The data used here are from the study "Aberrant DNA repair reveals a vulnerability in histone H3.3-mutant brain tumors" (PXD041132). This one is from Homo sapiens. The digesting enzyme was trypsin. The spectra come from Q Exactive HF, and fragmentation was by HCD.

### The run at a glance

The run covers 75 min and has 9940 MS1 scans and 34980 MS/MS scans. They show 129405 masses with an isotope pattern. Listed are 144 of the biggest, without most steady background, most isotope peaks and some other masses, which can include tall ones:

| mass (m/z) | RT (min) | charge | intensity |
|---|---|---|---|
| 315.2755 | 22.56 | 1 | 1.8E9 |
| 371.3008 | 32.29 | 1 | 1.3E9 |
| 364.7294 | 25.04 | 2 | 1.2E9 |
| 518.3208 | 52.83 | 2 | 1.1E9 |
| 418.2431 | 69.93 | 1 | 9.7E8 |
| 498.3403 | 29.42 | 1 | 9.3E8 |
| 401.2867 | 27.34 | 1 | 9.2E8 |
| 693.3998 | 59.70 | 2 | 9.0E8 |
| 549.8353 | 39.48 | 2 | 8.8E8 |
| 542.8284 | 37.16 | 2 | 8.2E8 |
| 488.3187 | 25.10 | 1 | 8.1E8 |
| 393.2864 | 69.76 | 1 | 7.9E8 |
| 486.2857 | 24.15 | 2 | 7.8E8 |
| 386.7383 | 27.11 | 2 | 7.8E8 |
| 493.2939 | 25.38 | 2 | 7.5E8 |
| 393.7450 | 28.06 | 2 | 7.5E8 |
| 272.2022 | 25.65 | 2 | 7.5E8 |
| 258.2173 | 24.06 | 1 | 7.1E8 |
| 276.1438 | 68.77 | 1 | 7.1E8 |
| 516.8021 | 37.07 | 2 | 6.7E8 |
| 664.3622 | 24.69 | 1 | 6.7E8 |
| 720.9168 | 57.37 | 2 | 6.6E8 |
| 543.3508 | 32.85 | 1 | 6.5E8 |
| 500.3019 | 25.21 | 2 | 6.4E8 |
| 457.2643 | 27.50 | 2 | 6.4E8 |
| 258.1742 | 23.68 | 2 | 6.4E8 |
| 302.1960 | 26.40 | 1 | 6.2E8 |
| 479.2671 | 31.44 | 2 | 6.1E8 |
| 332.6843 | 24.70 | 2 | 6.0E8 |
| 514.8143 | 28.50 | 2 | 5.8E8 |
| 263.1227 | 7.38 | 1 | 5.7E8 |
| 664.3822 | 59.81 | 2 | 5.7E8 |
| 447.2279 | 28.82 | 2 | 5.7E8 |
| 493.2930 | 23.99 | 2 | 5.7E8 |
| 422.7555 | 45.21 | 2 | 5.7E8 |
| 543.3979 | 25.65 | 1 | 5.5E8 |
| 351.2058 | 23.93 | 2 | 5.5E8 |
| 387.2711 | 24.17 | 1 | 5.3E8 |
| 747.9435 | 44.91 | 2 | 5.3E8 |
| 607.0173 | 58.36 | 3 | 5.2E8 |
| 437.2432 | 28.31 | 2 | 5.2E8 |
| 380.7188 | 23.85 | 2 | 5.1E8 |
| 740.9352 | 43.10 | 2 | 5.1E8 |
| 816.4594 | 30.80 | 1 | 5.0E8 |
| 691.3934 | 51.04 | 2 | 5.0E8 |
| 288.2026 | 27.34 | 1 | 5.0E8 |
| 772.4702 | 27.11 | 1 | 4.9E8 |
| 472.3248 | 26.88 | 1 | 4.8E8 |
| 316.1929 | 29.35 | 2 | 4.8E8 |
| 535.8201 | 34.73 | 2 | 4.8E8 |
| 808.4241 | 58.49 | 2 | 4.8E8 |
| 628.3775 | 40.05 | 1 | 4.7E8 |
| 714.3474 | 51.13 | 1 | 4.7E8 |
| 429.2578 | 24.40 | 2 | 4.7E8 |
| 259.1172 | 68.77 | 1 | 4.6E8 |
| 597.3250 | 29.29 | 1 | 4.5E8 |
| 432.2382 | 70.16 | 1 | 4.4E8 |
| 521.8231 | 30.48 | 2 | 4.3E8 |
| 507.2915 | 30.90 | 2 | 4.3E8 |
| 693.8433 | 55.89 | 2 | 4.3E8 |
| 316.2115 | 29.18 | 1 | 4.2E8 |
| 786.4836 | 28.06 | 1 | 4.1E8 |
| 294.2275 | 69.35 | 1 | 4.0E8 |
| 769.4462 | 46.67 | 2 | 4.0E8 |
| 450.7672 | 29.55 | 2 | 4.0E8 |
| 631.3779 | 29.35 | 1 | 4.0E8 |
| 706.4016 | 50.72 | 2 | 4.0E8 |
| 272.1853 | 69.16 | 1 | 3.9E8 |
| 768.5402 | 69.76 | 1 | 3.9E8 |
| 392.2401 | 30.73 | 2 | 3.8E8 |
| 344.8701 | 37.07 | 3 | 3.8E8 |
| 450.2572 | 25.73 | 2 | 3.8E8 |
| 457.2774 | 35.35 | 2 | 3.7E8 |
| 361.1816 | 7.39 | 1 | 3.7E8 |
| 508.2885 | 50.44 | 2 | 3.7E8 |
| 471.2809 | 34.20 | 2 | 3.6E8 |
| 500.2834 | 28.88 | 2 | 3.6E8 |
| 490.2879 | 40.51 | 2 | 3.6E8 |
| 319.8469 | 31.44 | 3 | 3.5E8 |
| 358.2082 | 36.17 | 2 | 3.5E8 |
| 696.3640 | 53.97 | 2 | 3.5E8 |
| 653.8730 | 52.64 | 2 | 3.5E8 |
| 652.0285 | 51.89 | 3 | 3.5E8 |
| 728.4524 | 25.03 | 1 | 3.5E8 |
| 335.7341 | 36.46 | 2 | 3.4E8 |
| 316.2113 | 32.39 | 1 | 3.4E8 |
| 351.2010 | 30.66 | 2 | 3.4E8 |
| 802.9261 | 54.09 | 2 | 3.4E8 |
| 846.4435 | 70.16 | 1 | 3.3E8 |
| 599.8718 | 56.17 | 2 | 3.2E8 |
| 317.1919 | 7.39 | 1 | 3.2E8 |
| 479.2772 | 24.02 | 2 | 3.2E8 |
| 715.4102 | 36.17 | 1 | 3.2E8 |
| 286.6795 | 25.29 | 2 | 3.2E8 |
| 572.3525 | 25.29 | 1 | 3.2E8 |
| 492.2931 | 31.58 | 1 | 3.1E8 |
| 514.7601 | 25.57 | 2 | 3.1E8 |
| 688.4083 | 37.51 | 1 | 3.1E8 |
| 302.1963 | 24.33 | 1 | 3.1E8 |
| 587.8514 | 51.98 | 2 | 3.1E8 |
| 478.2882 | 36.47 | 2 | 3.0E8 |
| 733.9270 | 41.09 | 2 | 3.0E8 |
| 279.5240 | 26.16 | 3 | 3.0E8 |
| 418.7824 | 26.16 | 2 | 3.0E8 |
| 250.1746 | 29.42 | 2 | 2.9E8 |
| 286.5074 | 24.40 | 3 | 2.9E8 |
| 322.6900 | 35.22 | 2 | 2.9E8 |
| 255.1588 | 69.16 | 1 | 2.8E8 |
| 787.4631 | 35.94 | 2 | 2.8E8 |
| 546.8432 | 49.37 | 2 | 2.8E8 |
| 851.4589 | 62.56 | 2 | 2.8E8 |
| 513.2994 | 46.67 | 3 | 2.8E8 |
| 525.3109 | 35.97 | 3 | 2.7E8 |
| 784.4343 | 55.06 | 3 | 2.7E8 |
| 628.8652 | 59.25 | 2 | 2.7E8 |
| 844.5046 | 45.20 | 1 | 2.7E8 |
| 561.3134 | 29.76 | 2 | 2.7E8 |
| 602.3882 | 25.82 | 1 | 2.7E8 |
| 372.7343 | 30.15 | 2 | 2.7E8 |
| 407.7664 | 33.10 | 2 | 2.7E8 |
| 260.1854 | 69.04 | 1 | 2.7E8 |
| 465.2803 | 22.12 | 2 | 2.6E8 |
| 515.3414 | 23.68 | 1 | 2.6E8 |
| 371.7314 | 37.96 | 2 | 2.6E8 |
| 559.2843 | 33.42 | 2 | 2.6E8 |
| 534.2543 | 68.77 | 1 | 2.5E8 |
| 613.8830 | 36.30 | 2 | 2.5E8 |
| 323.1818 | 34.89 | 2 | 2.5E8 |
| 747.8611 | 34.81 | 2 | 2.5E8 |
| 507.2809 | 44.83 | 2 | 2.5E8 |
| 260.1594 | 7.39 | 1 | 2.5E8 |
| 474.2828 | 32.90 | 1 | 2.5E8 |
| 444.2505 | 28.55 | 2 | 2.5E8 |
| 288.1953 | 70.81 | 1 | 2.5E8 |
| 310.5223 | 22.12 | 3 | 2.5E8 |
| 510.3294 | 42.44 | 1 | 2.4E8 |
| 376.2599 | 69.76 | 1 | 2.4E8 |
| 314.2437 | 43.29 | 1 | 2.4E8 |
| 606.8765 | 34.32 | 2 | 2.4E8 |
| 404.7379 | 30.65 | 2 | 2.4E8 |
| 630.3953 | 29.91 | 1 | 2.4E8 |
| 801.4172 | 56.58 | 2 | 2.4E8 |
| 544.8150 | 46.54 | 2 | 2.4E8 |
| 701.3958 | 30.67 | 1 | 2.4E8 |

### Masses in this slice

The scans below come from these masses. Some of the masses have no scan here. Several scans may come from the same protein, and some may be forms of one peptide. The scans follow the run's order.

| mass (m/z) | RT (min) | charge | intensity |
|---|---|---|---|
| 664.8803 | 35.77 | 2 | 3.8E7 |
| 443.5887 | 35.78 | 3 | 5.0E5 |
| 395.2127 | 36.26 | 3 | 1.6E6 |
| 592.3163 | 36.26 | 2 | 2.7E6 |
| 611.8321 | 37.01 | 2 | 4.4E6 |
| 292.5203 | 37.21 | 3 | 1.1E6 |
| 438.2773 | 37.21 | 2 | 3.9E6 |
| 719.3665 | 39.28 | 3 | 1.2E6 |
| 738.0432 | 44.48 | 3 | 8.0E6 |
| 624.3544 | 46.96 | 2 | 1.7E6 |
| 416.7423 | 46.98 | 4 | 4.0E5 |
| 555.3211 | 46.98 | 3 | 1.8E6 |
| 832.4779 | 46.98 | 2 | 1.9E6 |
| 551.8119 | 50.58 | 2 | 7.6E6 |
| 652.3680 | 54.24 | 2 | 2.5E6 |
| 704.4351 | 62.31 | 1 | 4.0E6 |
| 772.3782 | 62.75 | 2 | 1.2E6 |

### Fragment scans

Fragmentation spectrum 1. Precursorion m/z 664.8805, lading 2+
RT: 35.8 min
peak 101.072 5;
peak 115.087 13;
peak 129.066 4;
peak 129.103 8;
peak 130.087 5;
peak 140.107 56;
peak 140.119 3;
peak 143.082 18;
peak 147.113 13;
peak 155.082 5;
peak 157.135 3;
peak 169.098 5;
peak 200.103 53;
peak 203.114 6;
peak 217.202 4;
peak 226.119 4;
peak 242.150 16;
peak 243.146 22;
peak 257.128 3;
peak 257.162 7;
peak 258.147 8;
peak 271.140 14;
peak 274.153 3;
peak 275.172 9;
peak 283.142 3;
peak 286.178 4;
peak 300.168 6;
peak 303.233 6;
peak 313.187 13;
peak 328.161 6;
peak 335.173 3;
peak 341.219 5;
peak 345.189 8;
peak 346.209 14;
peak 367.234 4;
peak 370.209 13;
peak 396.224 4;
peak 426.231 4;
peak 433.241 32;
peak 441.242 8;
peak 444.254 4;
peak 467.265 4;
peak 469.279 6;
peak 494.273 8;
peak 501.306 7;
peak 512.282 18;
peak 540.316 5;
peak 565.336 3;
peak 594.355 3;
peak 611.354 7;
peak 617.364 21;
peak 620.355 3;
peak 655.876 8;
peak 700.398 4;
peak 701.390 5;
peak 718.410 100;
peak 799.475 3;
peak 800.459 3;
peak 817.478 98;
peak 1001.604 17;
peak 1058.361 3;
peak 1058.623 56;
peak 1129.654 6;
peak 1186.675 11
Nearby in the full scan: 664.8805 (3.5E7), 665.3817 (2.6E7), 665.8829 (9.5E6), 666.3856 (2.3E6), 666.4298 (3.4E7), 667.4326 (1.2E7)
Best match: AAGAGK(prop)VTK(prop)SAQK
Estimated confidence: 0.90
Other candidates: none in contention
From: Elongation factor 1-alpha 1 (EEF1A1, P68104) (or a close relative)
Assignments: Imm-Q (101.072), a2 (115.087), internal AG (129.066), y1-H2O (129.103), y1-NH3 (130.087), b2 (143.082), y1 (147.113), b3 (200.103), internal GK(prop) (242.150), a4 (243.146), y2-H2O (257.162), y2-NH3 (258.147), b4 (271.140), y2 (275.172), internal TK(prop) (286.178), a5 (300.168), internal AGK(prop) (313.187), b5 (328.161), internal GK(prop)V (341.219), y3 (346.209), internal GAGK(prop) (370.209), y4 (433.241), b6-H2O (494.273), y8++ (501.306), b6 (512.282), y10++ (565.336), b7 (611.354), y5 (617.364), y12-H2O++ (620.355), precursor-H2O++ (655.876), y6-H2O (700.398), y6-NH3 (701.390), y6 (718.410), y7-H2O (799.475), y7-NH3 (800.459), y7 (817.478), y8 (1001.604), y9 (1058.623), y10 (1129.654), y11 (1186.675)

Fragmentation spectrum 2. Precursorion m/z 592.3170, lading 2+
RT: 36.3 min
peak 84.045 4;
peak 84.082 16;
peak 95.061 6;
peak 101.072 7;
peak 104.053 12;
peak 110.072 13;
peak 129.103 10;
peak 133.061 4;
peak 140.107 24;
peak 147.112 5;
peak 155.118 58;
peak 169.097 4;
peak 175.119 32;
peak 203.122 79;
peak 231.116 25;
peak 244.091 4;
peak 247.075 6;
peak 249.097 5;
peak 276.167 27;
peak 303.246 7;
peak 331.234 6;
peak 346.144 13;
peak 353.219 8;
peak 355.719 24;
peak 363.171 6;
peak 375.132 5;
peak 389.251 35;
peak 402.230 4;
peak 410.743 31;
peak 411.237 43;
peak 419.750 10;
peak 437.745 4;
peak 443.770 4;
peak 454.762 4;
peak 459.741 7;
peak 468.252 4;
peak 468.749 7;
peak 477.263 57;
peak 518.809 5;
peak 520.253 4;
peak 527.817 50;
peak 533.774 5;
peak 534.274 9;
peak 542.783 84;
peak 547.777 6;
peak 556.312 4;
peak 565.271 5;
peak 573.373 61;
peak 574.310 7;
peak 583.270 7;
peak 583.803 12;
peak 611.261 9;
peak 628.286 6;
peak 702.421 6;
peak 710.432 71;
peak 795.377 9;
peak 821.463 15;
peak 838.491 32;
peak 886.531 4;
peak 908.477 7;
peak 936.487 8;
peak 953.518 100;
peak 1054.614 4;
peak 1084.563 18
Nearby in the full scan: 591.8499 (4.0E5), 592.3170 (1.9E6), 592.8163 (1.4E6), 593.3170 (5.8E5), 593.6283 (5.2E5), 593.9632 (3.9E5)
Best match: VMDQHK(prop)LTR
Estimated confidence: 0.90
Other candidates: none in contention
From: Ezrin (EZR, P15311)
Assignments: Imm-Q-NH3 (84.045), Imm-Q (101.072), Imm-M (104.053), Imm-H (110.072), y1 (175.119), a2 (203.122), b2 (231.116), internal DQ (244.091), internal MD (247.075), y2 (276.167), b3 (346.144), y5++ (355.719), internal MDQ (375.132), y3 (389.251), y6-H2O++ (410.743), y6-NH3++ (411.237), y6++ (419.750), y7-H2O++ (468.252), y7-NH3++ (468.749), y7++ (477.263), y8-H2O++ (533.774), y8-NH3++ (534.274), y8++ (542.783), internal DQHK(prop) (565.271), y4 (573.373), a5 (583.270), precursor-NH3++ (583.803), b5 (611.261), y5 (710.432), b6 (795.377), y6-NH3 (821.463), y6 (838.491), y7-NH3 (936.487), y7 (953.518), y8 (1084.563)

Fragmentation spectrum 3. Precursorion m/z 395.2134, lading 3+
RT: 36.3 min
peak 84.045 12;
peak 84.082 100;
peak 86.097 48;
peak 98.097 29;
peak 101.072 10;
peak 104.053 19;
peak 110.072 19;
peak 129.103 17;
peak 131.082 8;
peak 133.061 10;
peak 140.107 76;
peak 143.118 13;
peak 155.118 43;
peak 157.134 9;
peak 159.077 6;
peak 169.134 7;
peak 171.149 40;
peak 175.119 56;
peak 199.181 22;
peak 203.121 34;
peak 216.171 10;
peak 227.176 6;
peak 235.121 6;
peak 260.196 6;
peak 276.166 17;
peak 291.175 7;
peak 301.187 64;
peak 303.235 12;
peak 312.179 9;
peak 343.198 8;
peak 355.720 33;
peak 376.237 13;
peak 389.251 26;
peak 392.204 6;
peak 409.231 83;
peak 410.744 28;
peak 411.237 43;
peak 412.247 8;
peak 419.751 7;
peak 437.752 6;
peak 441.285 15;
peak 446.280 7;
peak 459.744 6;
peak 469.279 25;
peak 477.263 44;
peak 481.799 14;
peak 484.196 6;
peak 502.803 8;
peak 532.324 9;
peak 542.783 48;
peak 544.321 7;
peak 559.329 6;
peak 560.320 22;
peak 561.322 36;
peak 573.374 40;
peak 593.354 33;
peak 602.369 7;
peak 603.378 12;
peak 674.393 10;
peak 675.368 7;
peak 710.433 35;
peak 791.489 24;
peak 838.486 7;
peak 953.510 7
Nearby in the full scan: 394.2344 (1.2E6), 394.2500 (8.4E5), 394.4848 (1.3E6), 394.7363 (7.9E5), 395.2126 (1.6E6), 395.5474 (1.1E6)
The same neutral mass as scan 2, at another charge and at about the same time. Recurring here: that scan's y4, y5, y5++, y6, y6++, y7, y7++ and y8++.
Best match: VMDQHK(prop)LTR
Estimated confidence: 0.90
Other candidates: none in contention
From: Ezrin (EZR, P15311)
Assignments: Imm-Q-NH3 (84.045), Imm-L/I (86.097), Imm-Q (101.072), Imm-M (104.053), Imm-H (110.072), y1 (175.119), a2 (203.121), y2 (276.166), y5++ (355.720), y3 (389.251), y6-H2O++ (410.744), y6-NH3++ (411.237), y6++ (419.751), y7++ (477.263), y8++ (542.783), y4 (573.374), y5 (710.433), y6 (838.486), y7 (953.510)

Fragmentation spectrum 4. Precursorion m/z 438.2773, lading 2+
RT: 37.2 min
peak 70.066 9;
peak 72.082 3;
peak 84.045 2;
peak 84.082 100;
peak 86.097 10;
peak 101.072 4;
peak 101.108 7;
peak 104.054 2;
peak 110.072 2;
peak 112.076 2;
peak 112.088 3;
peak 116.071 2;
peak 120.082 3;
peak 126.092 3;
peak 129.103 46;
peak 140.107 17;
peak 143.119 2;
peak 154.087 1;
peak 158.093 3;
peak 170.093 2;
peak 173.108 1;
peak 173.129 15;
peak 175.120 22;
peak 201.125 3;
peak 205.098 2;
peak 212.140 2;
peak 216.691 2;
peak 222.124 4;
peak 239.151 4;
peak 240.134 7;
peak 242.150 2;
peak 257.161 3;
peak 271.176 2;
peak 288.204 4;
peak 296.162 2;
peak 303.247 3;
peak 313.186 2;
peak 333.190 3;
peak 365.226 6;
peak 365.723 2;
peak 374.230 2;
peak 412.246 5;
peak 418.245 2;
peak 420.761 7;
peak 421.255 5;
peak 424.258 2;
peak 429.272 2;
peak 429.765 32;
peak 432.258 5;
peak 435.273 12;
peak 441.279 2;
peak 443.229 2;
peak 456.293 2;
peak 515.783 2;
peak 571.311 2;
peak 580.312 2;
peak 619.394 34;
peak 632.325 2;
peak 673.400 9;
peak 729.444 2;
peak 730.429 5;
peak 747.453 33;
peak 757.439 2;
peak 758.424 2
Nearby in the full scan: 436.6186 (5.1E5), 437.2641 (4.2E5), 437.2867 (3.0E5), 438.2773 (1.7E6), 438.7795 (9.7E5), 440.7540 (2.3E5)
Best match: KGAK(prop)FLR
Estimated confidence: 0.90
Other candidates: none in contention
From: Protein NDNF (NDNF, Q8TB73)
Assignments: Imm-K-NH3 (84.082), Imm-L/I (86.097), a1 (101.108), Imm-R-NH3 (112.088), Imm-F (120.082), y1-NH3 (158.093), y1 (175.120), b4-H2O++ (212.140), b3-H2O (239.151), b3-NH3 (240.134), b3 (257.161), y2-NH3 (271.176), y2 (288.204), internal GAK(prop) (313.186), y6++ (374.230), y3-NH3 (418.245), b4-NH3 (424.258), precursor-H2O++ (429.272), precursor-NH3++ (429.765), y3 (435.273), b4 (441.279), y4 (619.394), y5-NH3 (673.400), y6-NH3 (730.429), y6 (747.453)

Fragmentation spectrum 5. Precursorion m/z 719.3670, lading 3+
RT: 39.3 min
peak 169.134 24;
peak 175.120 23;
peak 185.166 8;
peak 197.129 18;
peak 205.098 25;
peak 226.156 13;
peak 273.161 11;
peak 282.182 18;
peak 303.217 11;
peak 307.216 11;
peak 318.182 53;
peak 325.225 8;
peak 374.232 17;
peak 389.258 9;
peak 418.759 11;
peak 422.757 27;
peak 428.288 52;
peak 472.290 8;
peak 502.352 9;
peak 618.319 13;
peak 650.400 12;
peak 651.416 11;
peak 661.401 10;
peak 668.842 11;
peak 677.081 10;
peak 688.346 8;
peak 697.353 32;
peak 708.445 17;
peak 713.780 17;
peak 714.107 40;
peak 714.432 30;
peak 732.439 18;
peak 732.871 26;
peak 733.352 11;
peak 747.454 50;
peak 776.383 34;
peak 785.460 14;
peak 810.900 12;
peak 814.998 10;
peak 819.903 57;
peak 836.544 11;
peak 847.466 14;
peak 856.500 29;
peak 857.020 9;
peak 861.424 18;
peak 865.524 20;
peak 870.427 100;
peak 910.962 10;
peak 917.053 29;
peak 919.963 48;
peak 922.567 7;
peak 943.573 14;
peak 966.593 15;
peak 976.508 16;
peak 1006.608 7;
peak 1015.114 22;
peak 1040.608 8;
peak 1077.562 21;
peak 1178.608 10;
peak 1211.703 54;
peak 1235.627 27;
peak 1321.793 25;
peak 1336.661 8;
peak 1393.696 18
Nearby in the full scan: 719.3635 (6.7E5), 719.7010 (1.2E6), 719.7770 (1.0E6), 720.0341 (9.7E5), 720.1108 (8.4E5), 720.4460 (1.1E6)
Best match: FGIVTSSAGTGTTEDTEAKKR
Estimated confidence: 0.99
Other candidates: none in contention
From: SAP domain-containing ribonucleoprotein (SARNP, P82979)
Assignments: y1 (175.120), b2 (205.098), y2 (303.217), b3 (318.182), y4 (502.352), y11++ (618.319), y12++ (668.842), y13-H2O++ (688.346), y13++ (697.353), y6-H2O (714.432), y6 (732.439), y14++ (732.871), y15++ (776.383), y16-H2O++ (810.900), y16++ (819.903), y7 (847.466), y17-H2O++ (861.424), y17++ (870.427), y18-H2O++ (910.962), y18++ (919.963), y8 (976.508), y9 (1077.562), y10 (1178.608), y11 (1235.627), y13 (1393.696)

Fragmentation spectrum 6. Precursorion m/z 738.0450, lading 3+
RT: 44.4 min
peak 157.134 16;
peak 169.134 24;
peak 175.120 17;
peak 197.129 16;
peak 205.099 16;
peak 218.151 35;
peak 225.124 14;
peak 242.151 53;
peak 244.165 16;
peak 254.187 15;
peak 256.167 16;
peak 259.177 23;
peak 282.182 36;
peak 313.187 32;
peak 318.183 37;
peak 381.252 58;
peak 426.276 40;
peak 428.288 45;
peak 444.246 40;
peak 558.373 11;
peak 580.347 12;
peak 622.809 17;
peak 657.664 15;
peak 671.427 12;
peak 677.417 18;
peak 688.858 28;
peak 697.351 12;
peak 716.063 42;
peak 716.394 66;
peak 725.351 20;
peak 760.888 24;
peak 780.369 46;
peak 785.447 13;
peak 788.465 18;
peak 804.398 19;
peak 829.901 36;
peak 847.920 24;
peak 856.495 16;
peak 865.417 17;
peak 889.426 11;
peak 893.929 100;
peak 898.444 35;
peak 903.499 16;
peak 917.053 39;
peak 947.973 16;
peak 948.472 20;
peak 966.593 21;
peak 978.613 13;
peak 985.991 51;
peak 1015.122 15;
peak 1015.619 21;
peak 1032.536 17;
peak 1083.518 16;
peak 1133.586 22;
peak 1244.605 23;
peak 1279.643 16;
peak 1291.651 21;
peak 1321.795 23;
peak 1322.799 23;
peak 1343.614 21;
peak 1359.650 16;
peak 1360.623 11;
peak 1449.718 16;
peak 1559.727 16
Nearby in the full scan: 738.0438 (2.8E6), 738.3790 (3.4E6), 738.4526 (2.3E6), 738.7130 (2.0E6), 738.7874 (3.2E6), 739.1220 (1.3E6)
Compared with scan 5, this peptide measures about 56.03 Da heavier. Recurring here: scan 5's b2, b3 and y1. Shifted by that mass: scan 5's y4 to 558.373, y6 to 788.465, y7 to 903.499, y8 to 1032.536, y9 to 1133.586.
Best match: FGIVTSSAGTGTTEDTEAK(prop)KR
Estimated confidence: 0.55
Other candidates: FGIVTSSAGTGTTEDTEAKK(prop)R, 0.35
From: SAP domain-containing ribonucleoprotein (SARNP, P82979)
Assignments (first sequence): y1 (175.120), b2 (205.099), b3 (318.183), y4 (558.373), y13++ (725.351), y14++ (760.888), y6 (788.465), y15++ (804.398), y16++ (847.920), y17-H2O++ (889.426), y17++ (898.444), y7 (903.499), y18++ (947.973), y18++ iso1 (948.472), y8 (1032.536), y9 (1133.586), y11 (1291.651), y13 (1449.718)

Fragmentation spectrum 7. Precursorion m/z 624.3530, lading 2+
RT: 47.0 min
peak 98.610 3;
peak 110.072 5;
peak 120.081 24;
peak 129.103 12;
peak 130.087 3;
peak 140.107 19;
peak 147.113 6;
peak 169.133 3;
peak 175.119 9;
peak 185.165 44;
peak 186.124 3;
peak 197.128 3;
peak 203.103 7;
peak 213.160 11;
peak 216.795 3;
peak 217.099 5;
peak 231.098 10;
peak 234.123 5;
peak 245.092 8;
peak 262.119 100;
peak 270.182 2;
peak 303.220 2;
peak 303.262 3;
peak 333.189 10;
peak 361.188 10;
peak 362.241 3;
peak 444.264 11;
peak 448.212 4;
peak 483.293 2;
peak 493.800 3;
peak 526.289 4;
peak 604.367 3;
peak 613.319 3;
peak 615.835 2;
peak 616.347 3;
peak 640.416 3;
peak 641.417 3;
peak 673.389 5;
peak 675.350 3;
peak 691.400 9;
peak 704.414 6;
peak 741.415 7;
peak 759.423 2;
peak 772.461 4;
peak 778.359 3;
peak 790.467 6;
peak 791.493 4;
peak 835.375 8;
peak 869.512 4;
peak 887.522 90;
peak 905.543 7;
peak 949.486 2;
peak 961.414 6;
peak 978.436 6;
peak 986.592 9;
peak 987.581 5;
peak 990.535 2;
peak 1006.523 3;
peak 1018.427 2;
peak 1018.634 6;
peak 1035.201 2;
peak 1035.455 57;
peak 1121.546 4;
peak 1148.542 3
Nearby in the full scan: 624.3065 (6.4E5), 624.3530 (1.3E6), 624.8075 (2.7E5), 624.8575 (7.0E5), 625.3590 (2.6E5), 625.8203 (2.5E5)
Best match: FNVPVSLESKK
Estimated confidence: 0.99
Other candidates: none in contention
From: SAP domain-containing ribonucleoprotein (SARNP, P82979)
Assignments: Imm-F (120.081), y1-H2O (129.103), y1-NH3 (130.087), y1 (147.113), internal VP-CO (169.133), internal VP (197.128), a2 (234.123), b2-NH3 (245.092), b2 (262.119), a3 (333.189), b3 (361.188), y3 (362.241), y8++ (444.264), y9++ (493.800), internal PVSLE (526.289), y5 (604.367), internal PVSLES (613.319), precursor-NH3++ (615.835), y6-H2O (673.389), y6 (691.400), y7-H2O (772.461), y7 (790.467), y8-H2O (869.512), y8 (887.522), y9 (986.592)

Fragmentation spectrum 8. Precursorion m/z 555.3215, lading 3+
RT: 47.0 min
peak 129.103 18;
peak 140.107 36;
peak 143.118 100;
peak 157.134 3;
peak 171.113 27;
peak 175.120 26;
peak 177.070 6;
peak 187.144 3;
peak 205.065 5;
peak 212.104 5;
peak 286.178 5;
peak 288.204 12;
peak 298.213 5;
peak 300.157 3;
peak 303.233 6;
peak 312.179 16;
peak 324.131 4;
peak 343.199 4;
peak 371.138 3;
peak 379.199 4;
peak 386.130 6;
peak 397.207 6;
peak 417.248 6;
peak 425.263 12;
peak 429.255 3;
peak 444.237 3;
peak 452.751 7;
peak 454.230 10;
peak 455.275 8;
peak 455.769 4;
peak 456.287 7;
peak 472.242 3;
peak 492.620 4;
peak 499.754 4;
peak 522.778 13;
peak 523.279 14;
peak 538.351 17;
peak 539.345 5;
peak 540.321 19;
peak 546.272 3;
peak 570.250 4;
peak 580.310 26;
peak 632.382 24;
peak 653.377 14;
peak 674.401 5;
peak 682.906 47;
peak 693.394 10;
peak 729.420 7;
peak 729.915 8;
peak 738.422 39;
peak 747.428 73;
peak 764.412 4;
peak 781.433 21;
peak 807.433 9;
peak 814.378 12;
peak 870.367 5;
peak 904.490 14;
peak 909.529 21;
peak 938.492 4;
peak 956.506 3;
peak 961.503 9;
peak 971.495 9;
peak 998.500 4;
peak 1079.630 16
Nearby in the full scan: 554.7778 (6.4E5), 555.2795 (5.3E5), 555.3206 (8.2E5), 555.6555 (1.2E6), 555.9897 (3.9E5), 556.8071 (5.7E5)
Best match: GLETK(prop)GIKQDLIHR
Estimated confidence: 0.90
Other candidates: none in contention
From: SAP domain-containing ribonucleoprotein (SARNP, P82979)
Assignments: a2 (143.118), b2 (171.113), y1 (175.120), internal TK(prop) (286.178), b3 (300.157), y2 (312.179), internal TK(prop)G (343.199), y3 (425.263), internal TK(prop)GI (456.287), internal ETK(prop)G (472.242), y4 (538.351), y9++ (540.321), y10++ (632.382), y5 (653.377), y11++ (682.906), y12-H2O++ (738.422), y12++ (747.428), y6-NH3 (764.412), y6 (781.433), y7 (909.529), y9 (1079.630)

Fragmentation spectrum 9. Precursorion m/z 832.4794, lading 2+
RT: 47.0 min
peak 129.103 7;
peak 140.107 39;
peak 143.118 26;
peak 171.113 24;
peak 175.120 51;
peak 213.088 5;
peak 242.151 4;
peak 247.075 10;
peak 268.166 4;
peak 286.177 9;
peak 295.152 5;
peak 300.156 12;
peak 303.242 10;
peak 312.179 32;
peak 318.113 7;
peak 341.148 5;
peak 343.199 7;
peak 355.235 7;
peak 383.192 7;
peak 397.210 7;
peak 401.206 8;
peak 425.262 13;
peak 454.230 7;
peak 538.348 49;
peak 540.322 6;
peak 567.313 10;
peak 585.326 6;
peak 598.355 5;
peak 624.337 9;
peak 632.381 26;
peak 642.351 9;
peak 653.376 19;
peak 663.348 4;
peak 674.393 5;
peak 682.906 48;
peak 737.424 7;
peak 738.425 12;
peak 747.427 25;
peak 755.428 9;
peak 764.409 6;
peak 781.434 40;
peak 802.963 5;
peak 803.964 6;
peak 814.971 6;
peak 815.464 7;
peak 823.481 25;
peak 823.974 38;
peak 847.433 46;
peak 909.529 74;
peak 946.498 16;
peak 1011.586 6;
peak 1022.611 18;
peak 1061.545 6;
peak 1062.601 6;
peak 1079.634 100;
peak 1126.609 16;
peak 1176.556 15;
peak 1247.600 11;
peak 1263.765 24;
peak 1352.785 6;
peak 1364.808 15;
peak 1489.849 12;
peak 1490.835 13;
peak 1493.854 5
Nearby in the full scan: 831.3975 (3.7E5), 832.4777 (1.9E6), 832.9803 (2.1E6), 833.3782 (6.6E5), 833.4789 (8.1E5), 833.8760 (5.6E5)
The same neutral mass as scan 8, in a different charge state and at about the same time. The peaks in common include scan 8's y5, y6, y7, y9, y9++, y10++, y11++ and y12++.
Best match: GLETK(prop)GIKQDLIHR
Estimated confidence: 0.90
Other candidates: none in contention
From: SAP domain-containing ribonucleoprotein (SARNP, P82979)
Assignments: a2 (143.118), b2 (171.113), y1 (175.120), internal K(prop)G (242.151), internal TK(prop)-H2O (268.166), internal TK(prop) (286.177), y2-NH3 (295.152), b3 (300.156), y2 (312.179), internal TK(prop)G (343.199), internal K(prop)GI (355.235), b4-H2O (383.192), b4 (401.206), y3 (425.262), y4 (538.348), y9++ (540.322), b5-H2O (567.313), b5 (585.326), b6-H2O (624.337), y10++ (632.381), b6 (642.351), y5 (653.376), y11-NH3++ (674.393), y11++ (682.906), b7-H2O (737.424), y12-H2O++ (738.425), y12++ (747.427), b7 (755.428), y6-NH3 (764.409), y6 (781.434), y13++ (803.964), precursor-H2O++ (823.481), precursor-NH3++ (823.974), y7 (909.529), b9 (1011.586), y8 (1022.611), y9-NH3 (1062.601), y9 (1079.634), b10 (1126.609), y10 (1263.765), b12 (1352.785), y11 (1364.808), b13 (1489.849), y12 (1493.854)

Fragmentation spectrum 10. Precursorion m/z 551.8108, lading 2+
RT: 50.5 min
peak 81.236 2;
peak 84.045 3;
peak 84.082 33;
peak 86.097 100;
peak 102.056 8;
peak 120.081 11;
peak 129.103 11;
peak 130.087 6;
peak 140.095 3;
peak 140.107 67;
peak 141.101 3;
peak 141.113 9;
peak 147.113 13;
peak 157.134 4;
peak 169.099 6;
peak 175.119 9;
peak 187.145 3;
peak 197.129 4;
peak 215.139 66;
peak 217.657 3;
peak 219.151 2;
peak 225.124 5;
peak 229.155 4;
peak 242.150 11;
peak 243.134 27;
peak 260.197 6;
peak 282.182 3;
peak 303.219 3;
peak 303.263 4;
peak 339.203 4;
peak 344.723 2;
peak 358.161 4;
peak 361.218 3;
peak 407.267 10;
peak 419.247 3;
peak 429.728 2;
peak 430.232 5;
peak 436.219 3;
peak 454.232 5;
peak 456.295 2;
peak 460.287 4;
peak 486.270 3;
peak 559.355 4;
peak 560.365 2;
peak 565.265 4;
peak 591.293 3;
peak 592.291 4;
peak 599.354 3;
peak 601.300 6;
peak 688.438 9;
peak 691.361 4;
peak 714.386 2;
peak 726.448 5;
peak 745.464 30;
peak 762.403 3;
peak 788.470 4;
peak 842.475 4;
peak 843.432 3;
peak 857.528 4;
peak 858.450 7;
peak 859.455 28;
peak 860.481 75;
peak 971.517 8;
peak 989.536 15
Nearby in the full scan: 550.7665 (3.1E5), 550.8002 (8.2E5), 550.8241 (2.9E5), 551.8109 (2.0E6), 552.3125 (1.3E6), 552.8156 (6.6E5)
Best match: LEDGPK(prop)FLK
Estimated confidence: 0.90
Other candidates: none in contention
From: Elongation factor 1-alpha 1 (EEF1A1, P68104) (or a close relative)
Assignments: Imm-E-H2O (84.045), Imm-K-NH3 (84.082), Imm-L/I (86.097), Imm-E (102.056), Imm-F (120.081), y1-H2O (129.103), y1-NH3 (130.087), y1 (147.113), a2 (215.139), b2-H2O (225.124), b2 (243.134), y2 (260.197), internal PK(prop) (282.182), internal GPK(prop) (339.203), y5++ (344.723), b3 (358.161), y3 (407.267), internal DGPK(prop) (454.232), y8-H2O++ (486.270), y5 (688.438), y6 (745.464), y7-H2O (842.475), b7 (843.432), y7 (860.481), y8-H2O (971.517), y8 (989.536)

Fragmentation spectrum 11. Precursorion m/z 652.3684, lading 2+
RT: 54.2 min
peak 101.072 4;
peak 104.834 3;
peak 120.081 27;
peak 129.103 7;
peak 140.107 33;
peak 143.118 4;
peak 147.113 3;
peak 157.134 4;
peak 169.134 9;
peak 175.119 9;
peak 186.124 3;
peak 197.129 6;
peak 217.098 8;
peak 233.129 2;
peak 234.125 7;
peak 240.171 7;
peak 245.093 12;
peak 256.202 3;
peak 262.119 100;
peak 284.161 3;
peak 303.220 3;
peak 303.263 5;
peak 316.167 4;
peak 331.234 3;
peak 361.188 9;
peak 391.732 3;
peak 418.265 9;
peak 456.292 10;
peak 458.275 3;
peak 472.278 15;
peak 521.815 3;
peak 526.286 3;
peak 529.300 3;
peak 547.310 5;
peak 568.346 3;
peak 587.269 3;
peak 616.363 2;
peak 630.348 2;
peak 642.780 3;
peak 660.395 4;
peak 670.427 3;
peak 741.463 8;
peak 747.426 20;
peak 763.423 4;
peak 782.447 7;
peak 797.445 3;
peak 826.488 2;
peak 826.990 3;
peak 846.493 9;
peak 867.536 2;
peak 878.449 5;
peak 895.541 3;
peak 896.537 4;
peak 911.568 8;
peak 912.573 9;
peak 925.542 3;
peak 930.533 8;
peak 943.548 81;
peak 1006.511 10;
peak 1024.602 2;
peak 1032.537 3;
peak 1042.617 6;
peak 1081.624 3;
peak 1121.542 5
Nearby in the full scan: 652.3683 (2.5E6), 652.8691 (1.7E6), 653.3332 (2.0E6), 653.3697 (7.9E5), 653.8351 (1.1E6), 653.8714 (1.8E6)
Against scan 7, this peptide measures about 56.03 Da heavier. Recurring here: that scan's b2, b3 and y1. Shifted by that mass: scan 7's y3 to 418.265, y5 to 660.395, y6 to 747.426, y7 to 846.493, y8 to 943.548.
Best match: FNVPVSLESK(prop)K
Estimated confidence: 0.90
Other candidates: none in contention
From: SAP domain-containing ribonucleoprotein (SARNP, P82979)
Assignments: Imm-F (120.081), y1-H2O (129.103), y1 (147.113), internal VP-CO (169.134), internal VP (197.129), a2 (234.125), b2-NH3 (245.093), b2 (262.119), internal PVS (284.161), y2 (331.234), b3 (361.188), y3 (418.265), y8++ (472.278), y9++ (521.815), internal PVSLE (526.286), y4-H2O (529.300), y4 (547.310), y5 (660.395), y6 (747.426), y7 (846.493), y8-H2O (925.542), y8 (943.548), y9-H2O (1024.602), y9 (1042.617)

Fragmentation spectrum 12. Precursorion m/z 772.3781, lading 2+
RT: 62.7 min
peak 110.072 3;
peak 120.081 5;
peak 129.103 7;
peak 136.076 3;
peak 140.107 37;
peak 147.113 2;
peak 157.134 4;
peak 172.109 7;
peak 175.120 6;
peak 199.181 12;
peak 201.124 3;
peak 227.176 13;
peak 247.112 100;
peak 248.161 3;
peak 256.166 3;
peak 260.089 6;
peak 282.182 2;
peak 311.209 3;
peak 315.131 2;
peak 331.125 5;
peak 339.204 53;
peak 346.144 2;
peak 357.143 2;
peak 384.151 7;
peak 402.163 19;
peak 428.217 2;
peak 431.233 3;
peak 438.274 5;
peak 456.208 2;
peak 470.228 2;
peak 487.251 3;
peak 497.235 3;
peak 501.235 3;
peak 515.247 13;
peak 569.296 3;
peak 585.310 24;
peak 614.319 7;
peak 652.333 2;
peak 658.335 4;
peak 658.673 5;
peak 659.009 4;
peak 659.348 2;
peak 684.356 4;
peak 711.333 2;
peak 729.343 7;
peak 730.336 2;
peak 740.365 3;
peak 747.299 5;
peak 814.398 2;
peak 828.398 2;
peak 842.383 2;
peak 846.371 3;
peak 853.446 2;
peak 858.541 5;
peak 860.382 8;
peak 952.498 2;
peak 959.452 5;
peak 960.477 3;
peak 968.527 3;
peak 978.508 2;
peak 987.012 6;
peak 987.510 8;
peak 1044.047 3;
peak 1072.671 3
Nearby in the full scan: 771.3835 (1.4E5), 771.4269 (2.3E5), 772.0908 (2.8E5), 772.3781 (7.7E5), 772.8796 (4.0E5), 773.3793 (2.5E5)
Best match: SGDAAIVDMVPGK(prop)PM
Estimated confidence: 0.90
Other candidates: none in contention
From: Elongation factor 1-alpha 1 (EEF1A1, P68104) (or a close relative)
Assignments: y2 (247.112), internal AAI (256.166), b3 (260.089), internal K(prop)P (282.182), internal GDAA (315.131), b4 (331.125), internal PGK(prop) (339.204), internal VDM (346.144), b5-H2O (384.151), b5 (402.163), y3 (431.233), internal VPGK(prop) (438.274), a6 (487.251), b6-H2O (497.235), b6 (515.247), y5 (585.310), b7 (614.319), b8-H2O (711.333), b8 (729.343), b9 (860.382), b10 (959.452)

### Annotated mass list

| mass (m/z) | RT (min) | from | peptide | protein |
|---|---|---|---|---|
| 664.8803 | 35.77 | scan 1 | AAGAGK(prop)VTK(prop)SAQK | EEF1A1 (or a close relative) |
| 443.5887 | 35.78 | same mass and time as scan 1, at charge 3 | AAGAGK(prop)VTK(prop)SAQK | EEF1A1 (or a close relative) |
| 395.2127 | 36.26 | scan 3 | VMDQHK(prop)LTR | EZR |
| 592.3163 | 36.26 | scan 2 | VMDQHK(prop)LTR | EZR |
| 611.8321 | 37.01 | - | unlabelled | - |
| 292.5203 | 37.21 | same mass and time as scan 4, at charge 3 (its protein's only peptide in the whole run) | KGAK(prop)FLR | NDNF (rests on one peptide) |
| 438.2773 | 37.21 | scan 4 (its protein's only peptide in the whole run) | KGAK(prop)FLR | NDNF (rests on one peptide) |
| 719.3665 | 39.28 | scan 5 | FGIVTSSAGTGTTEDTEAKKR | SARNP |
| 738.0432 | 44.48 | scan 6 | FGIVTSSAGTGTTEDTEAK(prop)KR (site uncertain) | SARNP |
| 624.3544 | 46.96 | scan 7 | FNVPVSLESKK | SARNP |
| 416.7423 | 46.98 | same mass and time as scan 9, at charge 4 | GLETK(prop)GIKQDLIHR | SARNP |
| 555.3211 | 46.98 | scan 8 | GLETK(prop)GIKQDLIHR | SARNP |
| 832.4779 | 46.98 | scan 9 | GLETK(prop)GIKQDLIHR | SARNP |
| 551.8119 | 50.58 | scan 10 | LEDGPK(prop)FLK | EEF1A1 (or a close relative) |
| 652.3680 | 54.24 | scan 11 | FNVPVSLESK(prop)K | SARNP |
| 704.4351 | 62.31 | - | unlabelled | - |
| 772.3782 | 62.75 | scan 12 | SGDAAIVDMVPGK(prop)PM | EEF1A1 (or a close relative) |

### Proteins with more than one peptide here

- Scans 1, 10 and 12: 3 peptides of Elongation factor 1-alpha 1 (EEF1A1, P68104). These scans cover residues 387-410 and 445-457 of its 462 residues. Each could also come from a close relative.
- Scans 5, 6, 7, 8, 9 and 11: 3 peptides of SAP domain-containing ribonucleoprotein (SARNP, P82979). These scans cover residues 24-37, 110-120 and 181-201 of its 210 residues.